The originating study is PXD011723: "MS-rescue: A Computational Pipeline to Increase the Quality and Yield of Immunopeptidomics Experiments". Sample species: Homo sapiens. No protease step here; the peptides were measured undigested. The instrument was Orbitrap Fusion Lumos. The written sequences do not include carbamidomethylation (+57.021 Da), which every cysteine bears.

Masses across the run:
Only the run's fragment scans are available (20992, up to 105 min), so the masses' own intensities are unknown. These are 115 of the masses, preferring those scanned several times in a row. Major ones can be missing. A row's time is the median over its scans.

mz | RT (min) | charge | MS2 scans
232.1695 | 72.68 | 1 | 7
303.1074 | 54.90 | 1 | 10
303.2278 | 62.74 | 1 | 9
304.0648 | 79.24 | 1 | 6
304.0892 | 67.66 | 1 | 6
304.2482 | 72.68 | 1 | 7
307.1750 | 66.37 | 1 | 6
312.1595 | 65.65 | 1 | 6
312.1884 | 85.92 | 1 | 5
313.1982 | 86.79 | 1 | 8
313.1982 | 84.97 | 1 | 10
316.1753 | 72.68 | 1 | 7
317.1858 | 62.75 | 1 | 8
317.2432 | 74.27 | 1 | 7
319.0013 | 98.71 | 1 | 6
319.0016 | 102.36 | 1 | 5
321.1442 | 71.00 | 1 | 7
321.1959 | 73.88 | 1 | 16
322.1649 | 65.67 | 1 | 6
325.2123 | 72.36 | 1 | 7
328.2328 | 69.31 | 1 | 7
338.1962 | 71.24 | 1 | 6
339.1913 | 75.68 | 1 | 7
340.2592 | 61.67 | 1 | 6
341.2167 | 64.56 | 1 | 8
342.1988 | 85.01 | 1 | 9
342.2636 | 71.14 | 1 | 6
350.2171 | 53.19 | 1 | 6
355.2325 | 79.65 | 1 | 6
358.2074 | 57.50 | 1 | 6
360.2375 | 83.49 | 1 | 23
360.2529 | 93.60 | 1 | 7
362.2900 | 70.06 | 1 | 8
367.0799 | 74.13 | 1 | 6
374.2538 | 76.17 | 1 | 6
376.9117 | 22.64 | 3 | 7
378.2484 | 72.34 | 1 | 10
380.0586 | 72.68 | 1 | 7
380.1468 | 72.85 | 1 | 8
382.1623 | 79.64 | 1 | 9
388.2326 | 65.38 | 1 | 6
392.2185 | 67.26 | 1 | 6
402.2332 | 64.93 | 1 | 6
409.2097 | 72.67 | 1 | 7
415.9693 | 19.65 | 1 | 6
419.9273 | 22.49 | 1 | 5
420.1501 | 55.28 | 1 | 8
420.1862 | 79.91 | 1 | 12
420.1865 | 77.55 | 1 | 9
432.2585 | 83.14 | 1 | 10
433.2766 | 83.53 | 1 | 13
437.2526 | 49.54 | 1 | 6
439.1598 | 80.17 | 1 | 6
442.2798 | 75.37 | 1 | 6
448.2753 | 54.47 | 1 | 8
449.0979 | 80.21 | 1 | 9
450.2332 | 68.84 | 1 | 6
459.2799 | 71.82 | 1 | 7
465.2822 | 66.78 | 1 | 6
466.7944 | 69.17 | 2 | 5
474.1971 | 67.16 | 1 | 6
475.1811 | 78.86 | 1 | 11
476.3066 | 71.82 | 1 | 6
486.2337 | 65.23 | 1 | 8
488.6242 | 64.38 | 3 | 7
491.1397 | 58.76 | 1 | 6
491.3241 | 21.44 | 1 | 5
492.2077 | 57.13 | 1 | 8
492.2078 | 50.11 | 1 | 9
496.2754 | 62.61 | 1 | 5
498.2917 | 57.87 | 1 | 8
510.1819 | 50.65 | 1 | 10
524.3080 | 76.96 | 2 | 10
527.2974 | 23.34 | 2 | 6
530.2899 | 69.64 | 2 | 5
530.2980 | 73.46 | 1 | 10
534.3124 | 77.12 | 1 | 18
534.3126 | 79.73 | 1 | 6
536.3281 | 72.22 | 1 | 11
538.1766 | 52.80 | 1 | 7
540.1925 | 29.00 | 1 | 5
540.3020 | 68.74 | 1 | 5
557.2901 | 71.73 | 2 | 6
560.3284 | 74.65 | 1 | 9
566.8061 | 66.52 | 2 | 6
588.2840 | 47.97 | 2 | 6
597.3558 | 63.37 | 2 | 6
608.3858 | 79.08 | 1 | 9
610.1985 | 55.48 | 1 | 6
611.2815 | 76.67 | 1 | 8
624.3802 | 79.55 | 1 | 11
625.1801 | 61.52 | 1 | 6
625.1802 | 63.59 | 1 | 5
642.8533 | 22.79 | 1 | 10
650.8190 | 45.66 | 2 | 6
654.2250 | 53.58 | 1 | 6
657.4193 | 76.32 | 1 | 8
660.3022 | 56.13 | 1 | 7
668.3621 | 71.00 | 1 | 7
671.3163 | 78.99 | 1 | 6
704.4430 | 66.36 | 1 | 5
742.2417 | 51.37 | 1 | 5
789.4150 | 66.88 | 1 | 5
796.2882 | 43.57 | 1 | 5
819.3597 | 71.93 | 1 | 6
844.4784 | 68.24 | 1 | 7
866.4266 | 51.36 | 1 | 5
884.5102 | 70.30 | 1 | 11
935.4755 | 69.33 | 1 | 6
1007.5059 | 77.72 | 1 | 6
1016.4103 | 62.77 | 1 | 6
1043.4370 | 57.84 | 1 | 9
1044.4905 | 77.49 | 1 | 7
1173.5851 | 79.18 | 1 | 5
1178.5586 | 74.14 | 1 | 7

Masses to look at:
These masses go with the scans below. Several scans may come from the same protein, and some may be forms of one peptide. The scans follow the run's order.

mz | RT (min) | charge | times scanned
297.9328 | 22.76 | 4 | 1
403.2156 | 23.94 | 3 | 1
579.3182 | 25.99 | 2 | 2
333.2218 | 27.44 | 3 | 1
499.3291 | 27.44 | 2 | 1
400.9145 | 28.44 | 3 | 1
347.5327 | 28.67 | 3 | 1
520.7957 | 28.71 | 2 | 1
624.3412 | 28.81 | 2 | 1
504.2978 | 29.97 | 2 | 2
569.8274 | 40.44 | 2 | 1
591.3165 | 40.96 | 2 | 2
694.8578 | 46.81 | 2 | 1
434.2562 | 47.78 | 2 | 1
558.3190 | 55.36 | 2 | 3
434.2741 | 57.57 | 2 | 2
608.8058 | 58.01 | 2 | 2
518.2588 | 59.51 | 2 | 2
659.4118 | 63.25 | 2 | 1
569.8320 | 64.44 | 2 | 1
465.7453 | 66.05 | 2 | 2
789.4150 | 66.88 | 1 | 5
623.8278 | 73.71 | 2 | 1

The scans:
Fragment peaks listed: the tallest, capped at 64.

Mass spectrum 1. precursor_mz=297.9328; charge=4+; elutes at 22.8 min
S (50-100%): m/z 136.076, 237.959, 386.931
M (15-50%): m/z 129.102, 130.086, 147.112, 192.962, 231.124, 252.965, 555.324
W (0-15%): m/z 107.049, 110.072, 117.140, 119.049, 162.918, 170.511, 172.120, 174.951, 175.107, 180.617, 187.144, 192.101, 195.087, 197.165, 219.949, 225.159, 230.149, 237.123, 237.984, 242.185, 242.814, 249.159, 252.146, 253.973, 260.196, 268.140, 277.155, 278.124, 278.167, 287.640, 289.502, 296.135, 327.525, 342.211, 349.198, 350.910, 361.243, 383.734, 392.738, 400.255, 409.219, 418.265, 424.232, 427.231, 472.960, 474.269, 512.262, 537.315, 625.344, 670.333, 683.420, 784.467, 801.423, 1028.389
Best candidate: KLYTKHGTLK
Match confidence: 0.99
Source protein: BOS complex subunit NOMO1 (NOMO1, Q15155) (or a close relative)
Ions assigned: y1 at 147.112 | y2 at 260.196 | y3 at 361.243 | y4 at 418.265 | y5 at 555.324 | y5++ at 278.167 | y6 at 683.420 | y6++ at 342.211 | y7 at 784.467 | y7++ at 392.738 | y8++ at 474.269 | b2 at 242.185 | y1-H2O at 129.102 | y1-NH3 at 130.086 | y3-H2O++ at 172.120 | y4-H2O at 400.255 | y5-H2O at 537.315 | y7-H2O++ at 383.734 | b2-NH3 at 225.159 | internal-HGT-H2O at 278.124 | internal-HGT at 296.135 | internal-HGTL at 409.219 | internal-TKHG at 424.232 | imm H at 110.072 | imm Y at 136.076

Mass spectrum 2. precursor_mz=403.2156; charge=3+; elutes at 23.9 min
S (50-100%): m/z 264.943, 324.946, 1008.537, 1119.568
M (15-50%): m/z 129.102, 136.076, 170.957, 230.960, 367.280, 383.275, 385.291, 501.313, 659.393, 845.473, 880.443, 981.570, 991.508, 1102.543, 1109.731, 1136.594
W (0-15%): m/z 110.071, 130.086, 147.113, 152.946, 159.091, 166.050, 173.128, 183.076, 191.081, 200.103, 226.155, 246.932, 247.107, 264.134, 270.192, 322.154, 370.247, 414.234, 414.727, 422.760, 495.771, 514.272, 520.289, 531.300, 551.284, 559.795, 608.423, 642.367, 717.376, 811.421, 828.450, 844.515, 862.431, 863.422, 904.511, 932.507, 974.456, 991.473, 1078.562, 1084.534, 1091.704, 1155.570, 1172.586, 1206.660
Best candidate: AQYWKRNNK
Match confidence: 0.99
Source protein: GPN-loop GTPase 1 (GPN1, Q9HCN4)
Ions assigned: y1 at 147.113 | y4 at 531.300 | y5 at 659.393 | y6 at 845.473 | y7 at 1008.537 | y8 at 1136.594 | b2 at 200.103 | y1-H2O at 129.102 | y1-NH3 at 130.086 | y4-NH3 at 514.272 | y5-NH3 at 642.367 | y6-NH3 at 828.450 | y6-NH3++ at 414.727 | y7-NH3 at 991.508 | y8-NH3 at 1119.568 | b2-NH3 at 183.076 | imm Y at 136.076 | imm W at 159.091

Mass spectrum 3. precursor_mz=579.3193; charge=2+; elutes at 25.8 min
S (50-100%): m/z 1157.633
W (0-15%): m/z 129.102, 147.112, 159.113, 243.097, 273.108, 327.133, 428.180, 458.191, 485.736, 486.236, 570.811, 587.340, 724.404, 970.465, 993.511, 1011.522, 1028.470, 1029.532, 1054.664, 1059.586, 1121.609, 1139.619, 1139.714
Best candidate: RLYKYGTEK
Match confidence: 0.90
Source protein: Partitioning defective 6 homolog beta (PARD6B, Q9BYG5)
Ions assigned: y1 at 147.112 | b5 at 724.404 | b8 at 1011.522 | y1-H2O at 129.102 | b8-H2O at 993.511 | prec-NH3++ at 570.811 | prec at 1157.633

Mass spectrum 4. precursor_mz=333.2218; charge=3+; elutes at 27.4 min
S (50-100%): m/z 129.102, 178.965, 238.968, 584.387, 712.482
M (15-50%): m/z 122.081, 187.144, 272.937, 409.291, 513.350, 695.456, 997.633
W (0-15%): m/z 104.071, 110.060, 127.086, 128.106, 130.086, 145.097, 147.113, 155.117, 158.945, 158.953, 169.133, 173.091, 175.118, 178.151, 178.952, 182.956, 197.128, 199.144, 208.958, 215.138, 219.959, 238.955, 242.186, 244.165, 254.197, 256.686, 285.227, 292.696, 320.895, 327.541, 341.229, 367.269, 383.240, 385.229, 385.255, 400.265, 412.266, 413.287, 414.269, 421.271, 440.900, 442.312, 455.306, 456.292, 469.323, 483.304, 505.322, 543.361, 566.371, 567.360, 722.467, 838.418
Best candidate: ATLKALRPK
Match confidence: 0.99
Source protein: FK506-binding protein 15 (FKBP15, Q5T1M5)
Ions assigned: y1 at 147.113 | y2 at 244.165 | y3 at 400.265 | y4 at 513.350 | y5 at 584.387 | y5++ at 292.696 | y6 at 712.482 | y7++ at 413.287 | b2 at 173.091 | b4 at 414.269 | y1-H2O at 129.102 | y1-NH3 at 130.086 | y3-NH3 at 383.240 | y5-NH3 at 567.360 | y6-NH3 at 695.456 | a2 at 145.097 | internal-ALR at 341.229 | internal-KALR at 469.323

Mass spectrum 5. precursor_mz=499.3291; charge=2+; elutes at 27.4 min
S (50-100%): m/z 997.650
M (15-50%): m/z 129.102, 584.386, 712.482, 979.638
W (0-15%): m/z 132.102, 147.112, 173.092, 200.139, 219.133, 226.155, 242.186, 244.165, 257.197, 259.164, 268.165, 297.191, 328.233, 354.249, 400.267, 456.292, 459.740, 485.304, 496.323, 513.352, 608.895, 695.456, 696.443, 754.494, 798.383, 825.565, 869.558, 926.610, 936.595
Same neutral mass as scan 4, in a different charge state and at about the same time. Shared peaks include that scan's b2, y1, y2, y3, y4, y5 and y6.
Best candidate: ATLKALRPK
Match confidence: 0.99
Source protein: FK506-binding protein 15 (FKBP15, Q5T1M5)
Ions assigned: y1 at 147.112 | y2 at 244.165 | y3 at 400.267 | y4 at 513.352 | y5 at 584.386 | y6 at 712.482 | y7 at 825.565 | y8 at 926.610 | b2 at 173.092 | b5 at 485.304 | b7 at 754.494 | y1-H2O at 129.102 | y2-H2O at 226.155 | y4-NH3 at 496.323 | y6-NH3 at 695.456 | b3-H2O at 268.165 | prec at 997.650

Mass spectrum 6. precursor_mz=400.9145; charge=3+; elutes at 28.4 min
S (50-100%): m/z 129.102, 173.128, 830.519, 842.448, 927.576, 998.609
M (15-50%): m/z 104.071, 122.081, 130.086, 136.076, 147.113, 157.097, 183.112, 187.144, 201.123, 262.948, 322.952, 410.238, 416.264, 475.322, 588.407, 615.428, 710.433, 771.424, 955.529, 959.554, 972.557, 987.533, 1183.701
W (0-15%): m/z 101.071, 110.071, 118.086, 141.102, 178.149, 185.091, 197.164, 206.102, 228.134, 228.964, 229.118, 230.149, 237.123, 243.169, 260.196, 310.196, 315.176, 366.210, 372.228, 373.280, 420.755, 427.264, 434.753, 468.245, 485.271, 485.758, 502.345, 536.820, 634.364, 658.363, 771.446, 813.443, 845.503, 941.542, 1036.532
Best candidate: KLNEQSKLLK
Match confidence: 0.99
Source protein: Chromosome-associated kinesin KIF4A (KIF4A, O95239) (or a close relative)
Ions assigned: y1 at 147.113 | y2 at 260.196 | y3 at 373.280 | y3++ at 187.144 | y5 at 588.407 | y7 at 845.503 | y8 at 959.554 | y9++ at 536.820 | b4 at 485.271 | b8 at 941.542 | y1-H2O at 129.102 | y1-NH3 at 130.086 | y2-NH3 at 243.169 | b4-NH3 at 468.245 | imm Q at 101.071

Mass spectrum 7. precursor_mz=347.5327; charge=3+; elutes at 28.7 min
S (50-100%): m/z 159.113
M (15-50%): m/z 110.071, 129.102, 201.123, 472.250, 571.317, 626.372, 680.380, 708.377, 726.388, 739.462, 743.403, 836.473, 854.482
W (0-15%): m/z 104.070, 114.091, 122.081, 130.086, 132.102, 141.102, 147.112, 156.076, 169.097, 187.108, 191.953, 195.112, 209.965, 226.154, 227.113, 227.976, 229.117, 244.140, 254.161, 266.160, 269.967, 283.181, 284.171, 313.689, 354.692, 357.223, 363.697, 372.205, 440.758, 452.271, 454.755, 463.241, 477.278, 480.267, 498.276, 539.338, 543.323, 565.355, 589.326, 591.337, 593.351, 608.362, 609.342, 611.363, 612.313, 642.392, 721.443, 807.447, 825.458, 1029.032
Best candidate: SVDLSRVHK
Match confidence: 0.99
Source protein: Activating signal cointegrator 1 complex subunit 2 (ASCC2, Q9H1I8)
Ions assigned: y1 at 147.112 | y2 at 284.171 | y4 at 539.338 | y5 at 626.372 | y5++ at 313.689 | y6 at 739.462 | y7 at 854.482 | y8++ at 477.278 | b2 at 187.108 | y1-H2O at 129.102 | y1-NH3 at 130.086 | y2-H2O at 266.160 | y5-H2O at 608.362 | y5-NH3 at 609.342 | y6-H2O at 721.443 | y7-H2O at 836.473 | b2-H2O at 169.097 | a2 at 159.113 | internal-LS at 201.123 | internal-DL at 229.117 | internal-SR at 244.140 | internal-LSR at 357.223 | internal-DLSR at 472.250 | internal-SRVH at 480.267 | imm H at 110.071

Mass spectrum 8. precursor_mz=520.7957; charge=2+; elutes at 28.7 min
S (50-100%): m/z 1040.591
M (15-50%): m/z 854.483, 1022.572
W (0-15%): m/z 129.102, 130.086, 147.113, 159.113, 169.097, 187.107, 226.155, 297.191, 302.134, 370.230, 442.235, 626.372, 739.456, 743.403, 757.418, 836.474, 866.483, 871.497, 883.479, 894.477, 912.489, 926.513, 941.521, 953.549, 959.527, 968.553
The same neutral mass as scan 7, at another charge and at about the same time. Recurring here: that scan's b2, y1, y5, y6 and y7.
Best candidate: SVDLSRVHK
Match confidence: 0.99
Source protein: Activating signal cointegrator 1 complex subunit 2 (ASCC2, Q9H1I8)
Ions assigned: y1 at 147.113 | y5 at 626.372 | y6 at 739.456 | y6++ at 370.230 | y7 at 854.483 | y8 at 953.549 | b2 at 187.107 | b3 at 302.134 | b7 at 757.418 | b8 at 894.477 | y1-H2O at 129.102 | y1-NH3 at 130.086 | y7-H2O at 836.474 | b2-H2O at 169.097 | a2 at 159.113 | a8 at 866.483

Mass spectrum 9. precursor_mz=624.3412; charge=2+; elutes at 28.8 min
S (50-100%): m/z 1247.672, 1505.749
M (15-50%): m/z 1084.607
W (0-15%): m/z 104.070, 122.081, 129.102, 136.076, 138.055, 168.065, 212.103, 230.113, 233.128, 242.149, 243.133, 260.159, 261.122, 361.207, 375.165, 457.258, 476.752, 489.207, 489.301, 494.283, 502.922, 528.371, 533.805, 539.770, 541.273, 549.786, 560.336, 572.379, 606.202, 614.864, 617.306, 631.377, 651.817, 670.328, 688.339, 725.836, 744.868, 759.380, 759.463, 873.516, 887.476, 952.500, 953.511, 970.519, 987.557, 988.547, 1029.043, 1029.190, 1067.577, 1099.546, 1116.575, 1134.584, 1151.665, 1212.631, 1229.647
Best candidate: YPNNKAAKTQL
Match confidence: 0.99
Source protein: Peptidyl-prolyl cis-trans isomerase FKBP4 (FKBP4, Q02790)
Ions assigned: y2 at 260.159 | y3 at 361.207 | y4 at 489.301 | y5 at 560.336 | y6 at 631.377 | y7 at 759.463 | y8 at 873.516 | y9 at 987.557 | y9++ at 494.283 | y10 at 1084.607 | b2 at 261.122 | b3 at 375.165 | b4 at 489.207 | b5 at 617.306 | b6 at 688.339 | b7 at 759.380 | b8 at 887.476 | b10 at 1116.575 | y2-H2O at 242.149 | y2-NH3 at 243.133 | y10-NH3 at 1067.577 | y10-H2O++ at 533.805 | b6-H2O at 670.328 | b9-H2O at 970.519 | b10-NH3 at 1099.546 | b10-H2O++ at 549.786 | a2 at 233.128 | prec at 1247.672 | imm Y at 136.076

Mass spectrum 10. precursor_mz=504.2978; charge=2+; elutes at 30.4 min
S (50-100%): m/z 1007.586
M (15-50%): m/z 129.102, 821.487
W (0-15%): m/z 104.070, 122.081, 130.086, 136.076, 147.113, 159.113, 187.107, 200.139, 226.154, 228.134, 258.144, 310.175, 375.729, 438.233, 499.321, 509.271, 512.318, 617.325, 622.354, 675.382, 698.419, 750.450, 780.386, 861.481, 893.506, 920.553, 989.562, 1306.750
Best candidate: SVAKIAQYK
Match confidence: 0.99
Source protein: Nucleoporin p54 (NUP54, Q7Z3B4)
Ions assigned: y1 at 147.113 | y2 at 310.175 | y3 at 438.233 | y4 at 509.271 | y5 at 622.354 | y6 at 750.450 | y6++ at 375.729 | y7 at 821.487 | y8 at 920.553 | b2 at 187.107 | b3 at 258.144 | b5 at 499.321 | b7 at 698.419 | b8 at 861.481 | y1-H2O at 129.102 | y1-NH3 at 130.086 | a2 at 159.113 | prec at 1007.586 | internal-AK at 200.139 | imm Y at 136.076

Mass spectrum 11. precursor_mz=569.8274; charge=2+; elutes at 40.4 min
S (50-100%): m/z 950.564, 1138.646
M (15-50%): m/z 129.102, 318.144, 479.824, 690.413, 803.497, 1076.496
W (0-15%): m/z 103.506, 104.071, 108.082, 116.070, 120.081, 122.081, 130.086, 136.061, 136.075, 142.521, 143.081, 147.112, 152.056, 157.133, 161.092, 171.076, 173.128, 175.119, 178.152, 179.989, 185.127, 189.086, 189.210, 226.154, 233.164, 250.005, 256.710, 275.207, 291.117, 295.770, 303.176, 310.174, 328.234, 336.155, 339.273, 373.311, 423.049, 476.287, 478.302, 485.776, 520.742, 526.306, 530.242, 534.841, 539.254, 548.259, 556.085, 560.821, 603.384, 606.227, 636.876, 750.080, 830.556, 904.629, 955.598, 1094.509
Best candidate: STFLSNTLKK
Match confidence: 0.99
Source protein: Zinc finger protein 644 (ZNF644, Q9H582)
Ions assigned: y1 at 147.112 | y2 at 275.207 | y5 at 603.384 | y6 at 690.413 | y7 at 803.497 | y8 at 950.564 | y9++ at 526.306 | b2 at 189.086 | b3 at 336.155 | y1-H2O at 129.102 | y1-NH3 at 130.086 | b2-H2O at 171.076 | b3-H2O at 318.144 | a2 at 161.092 | prec-H2O++ at 560.821 | prec at 1138.646 | imm F at 120.081

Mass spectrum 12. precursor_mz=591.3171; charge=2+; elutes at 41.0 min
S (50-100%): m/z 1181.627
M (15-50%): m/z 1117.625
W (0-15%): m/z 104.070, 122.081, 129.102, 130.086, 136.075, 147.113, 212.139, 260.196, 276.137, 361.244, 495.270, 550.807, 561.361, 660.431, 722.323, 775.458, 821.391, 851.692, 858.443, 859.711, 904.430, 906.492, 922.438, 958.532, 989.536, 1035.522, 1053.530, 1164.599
Best candidate: KM(ox)MDVTVTIK
Match confidence: 0.99
Source protein: BOS complex subunit NOMO1 (NOMO1, Q15155) (or a close relative)
Ions assigned: y1 at 147.113 | y2 at 260.196 | y3 at 361.244 | y5 at 561.361 | y6 at 660.431 | y7 at 775.458 | y8 at 906.492 | y9 at 1053.530 | b2 at 276.137 | b6 at 722.323 | b7 at 821.391 | b8 at 922.438 | b9 at 1035.522 | y1-H2O at 129.102 | y1-NH3 at 130.086 | y9-CH4SO at 989.536 | b2-CH4SO at 212.139 | b8-CH4SO at 858.443 | b8-H2O at 904.430 | prec at 1181.627

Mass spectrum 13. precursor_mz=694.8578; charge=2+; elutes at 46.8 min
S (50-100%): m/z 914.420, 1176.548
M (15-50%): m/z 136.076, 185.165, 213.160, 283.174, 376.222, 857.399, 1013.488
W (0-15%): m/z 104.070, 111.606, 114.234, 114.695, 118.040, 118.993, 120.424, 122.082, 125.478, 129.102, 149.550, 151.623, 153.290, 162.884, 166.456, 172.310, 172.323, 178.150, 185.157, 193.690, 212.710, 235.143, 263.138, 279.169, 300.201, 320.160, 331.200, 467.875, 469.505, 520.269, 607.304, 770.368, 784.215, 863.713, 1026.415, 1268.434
Best candidate: VIYVGSYSGTSQK
Match confidence: 0.99
Source protein: Zinc finger protein 62 homolog (ZFP62, Q8NB50)
Ions assigned: y5 at 520.269 | y6 at 607.304 | y7 at 770.368 | y8 at 857.399 | y9 at 914.420 | y10 at 1013.488 | y11 at 1176.548 | b2 at 213.160 | b3 at 376.222 | y1-H2O at 129.102 | a2 at 185.165 | internal-YV-CO at 235.143 | internal-YV at 263.138 | internal-YVG at 320.160 | imm Y at 136.076

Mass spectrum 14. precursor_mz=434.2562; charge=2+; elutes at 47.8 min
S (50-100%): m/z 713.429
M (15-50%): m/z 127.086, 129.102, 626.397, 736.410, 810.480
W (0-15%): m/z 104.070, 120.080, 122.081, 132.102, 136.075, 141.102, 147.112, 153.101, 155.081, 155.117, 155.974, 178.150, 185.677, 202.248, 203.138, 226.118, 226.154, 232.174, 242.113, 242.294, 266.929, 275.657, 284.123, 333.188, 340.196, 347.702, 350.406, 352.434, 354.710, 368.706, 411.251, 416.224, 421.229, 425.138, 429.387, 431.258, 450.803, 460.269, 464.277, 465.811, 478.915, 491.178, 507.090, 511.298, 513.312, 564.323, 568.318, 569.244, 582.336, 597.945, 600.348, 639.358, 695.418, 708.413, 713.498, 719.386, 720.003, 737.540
Best candidate: GPSLRGPAL
Match confidence: 0.99
Source protein: Rhotekin-2 (RTKN2, Q8IZC4)
Ions assigned: y1 at 132.102 | y2 at 203.138 | y5 at 513.312 | y6 at 626.397 | y7 at 713.429 | y8 at 810.480 | b2 at 155.081 | b3 at 242.113 | b5 at 511.298 | b6 at 568.318 | b7++ at 333.188 | b8 at 736.410 | b8++ at 368.706 | y7-H2O at 695.418 | b6-H2O++ at 275.657 | b8-NH3 at 719.386 | a2 at 127.086 | a8 at 708.413 | internal-GPA at 226.118

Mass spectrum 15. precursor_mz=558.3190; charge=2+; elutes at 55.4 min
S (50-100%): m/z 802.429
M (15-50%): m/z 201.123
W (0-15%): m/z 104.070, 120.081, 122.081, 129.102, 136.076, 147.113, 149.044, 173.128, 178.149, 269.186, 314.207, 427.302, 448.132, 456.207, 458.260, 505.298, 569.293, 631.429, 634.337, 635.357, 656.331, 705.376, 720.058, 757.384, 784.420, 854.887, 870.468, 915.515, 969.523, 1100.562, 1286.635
Best candidate: SLIPAEGTLSK
Match confidence: 0.99
Source protein: RNA-binding protein 34 (RBM34, P42696)
Ions assigned: y1 at 147.113 | y5 at 505.298 | y6 at 634.337 | y7 at 705.376 | y8 at 802.429 | y9 at 915.515 | y9++ at 458.260 | b2 at 201.123 | b3 at 314.207 | b10 at 969.523 | y1-H2O at 129.102 | y8-H2O at 784.420 | a2 at 173.128 | internal-PAEGT at 456.207 | internal-PAEGTL at 569.293

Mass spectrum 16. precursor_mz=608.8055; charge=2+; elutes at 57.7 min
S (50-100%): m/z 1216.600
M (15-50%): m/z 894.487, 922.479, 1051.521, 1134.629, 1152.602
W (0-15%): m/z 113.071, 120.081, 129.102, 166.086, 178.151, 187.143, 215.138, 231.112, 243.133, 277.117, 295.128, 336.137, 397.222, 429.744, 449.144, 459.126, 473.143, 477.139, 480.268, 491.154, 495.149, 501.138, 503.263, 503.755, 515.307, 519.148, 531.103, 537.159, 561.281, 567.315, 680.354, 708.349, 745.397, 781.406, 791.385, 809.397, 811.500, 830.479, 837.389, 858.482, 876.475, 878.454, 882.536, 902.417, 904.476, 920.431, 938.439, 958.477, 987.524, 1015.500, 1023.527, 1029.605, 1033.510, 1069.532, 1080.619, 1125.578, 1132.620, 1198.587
Best candidate: M(ox)RKEFTLEF
Match confidence: 0.99
Source protein: Sarcoplasmic/endoplasmic reticulum calcium ATPase 3 (ATP2A3, Q93084)
Ions assigned: y1 at 166.086 | y2 at 295.128 | b4 at 561.281 | b5 at 708.349 | b6 at 809.397 | b7 at 922.479 | b8 at 1051.521 | y2-H2O at 277.117 | b6-CH4SO at 745.397 | b6-H2O at 791.385 | b7-CH4SO at 858.482 | b7-H2O at 904.476 | b8-CH4SO at 987.524 | b8-H2O at 1033.510 | a5 at 680.354 | a6 at 781.406 | a7 at 894.487 | a8 at 1023.527 | prec at 1216.600 | imm F at 120.081

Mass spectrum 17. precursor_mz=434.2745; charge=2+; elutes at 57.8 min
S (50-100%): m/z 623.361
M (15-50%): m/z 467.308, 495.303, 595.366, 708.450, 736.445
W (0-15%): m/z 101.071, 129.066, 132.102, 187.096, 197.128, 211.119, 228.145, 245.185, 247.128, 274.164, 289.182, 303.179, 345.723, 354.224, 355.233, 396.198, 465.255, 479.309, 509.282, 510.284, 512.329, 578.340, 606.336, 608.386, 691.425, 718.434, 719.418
Best candidate: no reliable match

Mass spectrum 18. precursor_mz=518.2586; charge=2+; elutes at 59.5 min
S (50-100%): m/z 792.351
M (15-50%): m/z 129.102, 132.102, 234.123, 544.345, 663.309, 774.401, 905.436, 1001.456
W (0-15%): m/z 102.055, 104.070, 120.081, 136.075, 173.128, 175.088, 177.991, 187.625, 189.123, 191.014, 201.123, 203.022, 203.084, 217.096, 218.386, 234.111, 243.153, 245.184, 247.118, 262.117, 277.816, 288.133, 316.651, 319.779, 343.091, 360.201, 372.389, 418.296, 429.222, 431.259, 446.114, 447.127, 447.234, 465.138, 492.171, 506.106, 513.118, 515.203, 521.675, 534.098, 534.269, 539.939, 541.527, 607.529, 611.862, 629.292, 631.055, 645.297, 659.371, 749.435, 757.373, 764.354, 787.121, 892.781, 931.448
Best candidate: NFDDIKNGL
Match confidence: 0.99
Source protein: Phosphatidylinositol 3-kinase catalytic subunit type 3 (PIK3C3, Q8NEB9)
Ions assigned: y1 at 132.102 | y2 at 189.123 | y4 at 431.259 | y5 at 544.345 | y6 at 659.371 | y7 at 774.401 | b2 at 262.117 | b4 at 492.171 | y7-NH3 at 757.373 | a2 at 234.123 | imm F at 120.081

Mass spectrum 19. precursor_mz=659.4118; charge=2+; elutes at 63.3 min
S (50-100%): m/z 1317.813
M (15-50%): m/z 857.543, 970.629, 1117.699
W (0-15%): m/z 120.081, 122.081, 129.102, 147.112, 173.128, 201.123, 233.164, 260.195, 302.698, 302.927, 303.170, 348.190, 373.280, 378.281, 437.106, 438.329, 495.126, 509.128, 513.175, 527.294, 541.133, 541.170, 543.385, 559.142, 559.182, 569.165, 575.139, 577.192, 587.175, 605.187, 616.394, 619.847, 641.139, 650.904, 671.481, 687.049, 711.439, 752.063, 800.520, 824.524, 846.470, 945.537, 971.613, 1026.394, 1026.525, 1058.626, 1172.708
Best candidate: SLFIGEKAVLLK
Match confidence: 0.99
Source protein: RNA-binding protein 34 (RBM34, P42696)
Ions assigned: y1 at 147.112 | y2 at 260.195 | y3 at 373.280 | y5 at 543.385 | y6 at 671.481 | y7 at 800.520 | y8 at 857.543 | y9 at 970.629 | y10 at 1117.699 | b2 at 201.123 | b3 at 348.190 | b8 at 846.470 | b9 at 945.537 | b10 at 1058.626 | y1-H2O at 129.102 | a2 at 173.128 | prec at 1317.813 | imm F at 120.081

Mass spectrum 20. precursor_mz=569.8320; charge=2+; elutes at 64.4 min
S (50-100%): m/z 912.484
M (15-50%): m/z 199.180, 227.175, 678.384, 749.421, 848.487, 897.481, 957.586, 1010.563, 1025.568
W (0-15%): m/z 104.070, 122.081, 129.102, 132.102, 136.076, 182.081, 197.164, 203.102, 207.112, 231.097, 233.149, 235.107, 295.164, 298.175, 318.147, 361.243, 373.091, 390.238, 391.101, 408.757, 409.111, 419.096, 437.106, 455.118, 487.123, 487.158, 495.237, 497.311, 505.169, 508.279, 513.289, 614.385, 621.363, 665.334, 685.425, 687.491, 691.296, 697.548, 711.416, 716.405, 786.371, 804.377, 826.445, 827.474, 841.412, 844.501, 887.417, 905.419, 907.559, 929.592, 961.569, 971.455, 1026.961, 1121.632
Best candidate: ILYAGIM(ox)LTK
Match confidence: 0.99
Source protein: Trifunctional purine biosynthetic protein adenosine-3 (GART, P22102)
Ions assigned: y3 at 361.243 | y4 at 508.279 | y5 at 621.363 | y6 at 678.384 | y7 at 749.421 | y8 at 912.484 | y9 at 1025.568 | y9++ at 513.289 | b2 at 227.175 | b3 at 390.238 | y1-H2O at 129.102 | y6-CH4SO at 614.385 | y7-CH4SO at 685.425 | y8-CH4SO at 848.487 | y9-CH4SO at 961.569 | a2 at 199.180 | internal-YA-CO at 207.112 | internal-YA at 235.107 | internal-GIM(ox) at 318.147 | imm Y at 136.076

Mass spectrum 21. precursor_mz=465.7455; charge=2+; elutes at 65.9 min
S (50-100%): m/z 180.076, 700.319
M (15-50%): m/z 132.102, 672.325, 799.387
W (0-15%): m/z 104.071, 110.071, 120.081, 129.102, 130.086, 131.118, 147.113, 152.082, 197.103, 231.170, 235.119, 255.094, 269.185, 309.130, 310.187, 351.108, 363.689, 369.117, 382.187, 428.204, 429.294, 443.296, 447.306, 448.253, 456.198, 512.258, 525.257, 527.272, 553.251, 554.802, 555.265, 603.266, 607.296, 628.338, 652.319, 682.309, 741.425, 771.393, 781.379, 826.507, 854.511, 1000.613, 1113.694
Best candidate: FPHGGGFVL
Match confidence: 0.99
Source protein: Cyclin-dependent kinase 20 (CDK20, Q8IZL9)
Ions assigned: y1 at 132.102 | y2 at 231.170 | b3 at 382.187 | b6 at 553.251 | b7 at 700.319 | b8 at 799.387 | b7-H2O at 682.309 | b8-H2O at 781.379 | a6 at 525.257 | a7 at 672.325 | a8 at 771.393 | internal-HGGG at 309.130 | imm H at 110.071 | imm F at 120.081

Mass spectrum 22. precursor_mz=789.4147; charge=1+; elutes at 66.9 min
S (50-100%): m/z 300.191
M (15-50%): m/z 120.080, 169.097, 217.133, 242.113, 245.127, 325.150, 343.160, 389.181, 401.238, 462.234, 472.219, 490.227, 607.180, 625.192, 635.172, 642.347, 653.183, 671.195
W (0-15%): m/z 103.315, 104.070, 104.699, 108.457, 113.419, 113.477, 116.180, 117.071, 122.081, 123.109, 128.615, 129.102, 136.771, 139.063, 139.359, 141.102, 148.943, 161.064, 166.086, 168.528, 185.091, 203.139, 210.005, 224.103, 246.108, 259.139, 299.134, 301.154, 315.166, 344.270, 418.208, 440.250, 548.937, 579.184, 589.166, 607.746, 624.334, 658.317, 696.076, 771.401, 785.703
Best candidate: FPSGTPAL
Match confidence: 0.99
Source protein: Serine/threonine-protein kinase PAK 2 (PAK2, Q13177)
Ions assigned: y2 at 203.139 | y3 at 300.191 | y4 at 401.238 | y7 at 642.347 | b2 at 245.127 | b4 at 389.181 | b5 at 490.227 | b7 at 658.317 | y5-H2O at 440.250 | y7-H2O at 624.334 | b5-H2O at 472.219 | a2 at 217.133 | a5 at 462.234 | prec-H2O at 771.401 | internal-PSG-H2O at 224.103 | internal-PSG at 242.113 | internal-SGT at 246.108 | internal-PSGT at 343.160 | imm F at 120.080

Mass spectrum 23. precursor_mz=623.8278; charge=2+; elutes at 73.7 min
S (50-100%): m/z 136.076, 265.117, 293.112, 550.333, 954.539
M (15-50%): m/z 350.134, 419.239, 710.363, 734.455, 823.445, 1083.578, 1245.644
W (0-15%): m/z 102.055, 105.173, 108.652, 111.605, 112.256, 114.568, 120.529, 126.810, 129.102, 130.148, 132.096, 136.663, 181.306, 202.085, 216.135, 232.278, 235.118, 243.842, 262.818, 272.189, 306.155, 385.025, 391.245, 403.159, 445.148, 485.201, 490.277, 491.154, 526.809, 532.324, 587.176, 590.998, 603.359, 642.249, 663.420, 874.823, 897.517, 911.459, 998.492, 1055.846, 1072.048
Best candidate: YEGYALPHAIL
Match confidence: 0.99
Source protein: Actin, cytoplasmic 2 (ACTG1, P63261) (or a close relative)
Ions assigned: y5 at 550.333 | y6 at 663.420 | y7 at 734.455 | y8 at 897.517 | y9 at 954.539 | y10 at 1083.578 | b2 at 293.112 | b3 at 350.134 | a2 at 265.117 | internal-PH at 235.118 | internal-PHA at 306.155 | internal-ALPH at 419.239 | imm E at 102.055 | imm Y at 136.076

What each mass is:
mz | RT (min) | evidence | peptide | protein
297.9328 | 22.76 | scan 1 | KLYTKHGTLK | NOMO1 (or a close relative)
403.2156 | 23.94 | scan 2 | AQYWKRNNK | GPN1
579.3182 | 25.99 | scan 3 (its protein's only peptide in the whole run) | RLYKYGTEK | PARD6B (rests on one peptide)
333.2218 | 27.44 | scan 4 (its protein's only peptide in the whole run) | ATLKALRPK | FKBP15 (rests on one peptide)
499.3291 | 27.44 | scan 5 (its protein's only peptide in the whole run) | ATLKALRPK | FKBP15 (rests on one peptide)
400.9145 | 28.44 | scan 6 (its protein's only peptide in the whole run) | KLNEQSKLLK | KIF4A (or a close relative) (rests on one peptide)
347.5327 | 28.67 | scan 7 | SVDLSRVHK | ASCC2
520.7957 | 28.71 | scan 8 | SVDLSRVHK | ASCC2
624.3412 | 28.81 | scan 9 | YPNNKAAKTQL | FKBP4
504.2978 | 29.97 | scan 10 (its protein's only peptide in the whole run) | SVAKIAQYK | NUP54 (rests on one peptide)
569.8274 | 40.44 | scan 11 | STFLSNTLKK | ZNF644
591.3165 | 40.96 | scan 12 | KM(ox)MDVTVTIK | NOMO1 (or a close relative)
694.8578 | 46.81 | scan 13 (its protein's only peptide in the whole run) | VIYVGSYSGTSQK | ZFP62 (rests on one peptide)
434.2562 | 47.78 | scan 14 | GPSLRGPAL | RTKN2
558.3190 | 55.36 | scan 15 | SLIPAEGTLSK | RBM34
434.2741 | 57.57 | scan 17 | unassigned | -
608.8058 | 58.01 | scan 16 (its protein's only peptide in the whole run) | M(ox)RKEFTLEF | ATP2A3 (rests on one peptide)
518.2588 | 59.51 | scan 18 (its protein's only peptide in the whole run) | NFDDIKNGL | PIK3C3 (rests on one peptide)
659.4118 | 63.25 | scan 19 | SLFIGEKAVLLK | RBM34
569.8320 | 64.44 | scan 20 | ILYAGIM(ox)LTK | GART
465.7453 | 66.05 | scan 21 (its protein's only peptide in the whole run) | FPHGGGFVL | CDK20 (rests on one peptide)
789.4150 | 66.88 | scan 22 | FPSGTPAL | PAK2
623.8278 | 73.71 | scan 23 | YEGYALPHAIL | ACTG1 (or a close relative)

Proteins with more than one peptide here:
- Scans 1 and 12: 2 peptides of BOS complex subunit NOMO1 (NOMO1, Q15155). These scans cover residues 57-66 and 676-685 of its 1222 residues. Each could also come from a close relative.
- Scans 15 and 19: 2 peptides of RNA-binding protein 34 (RBM34, P42696). These scans cover residues 218-228 and 400-411 of its 430 residues.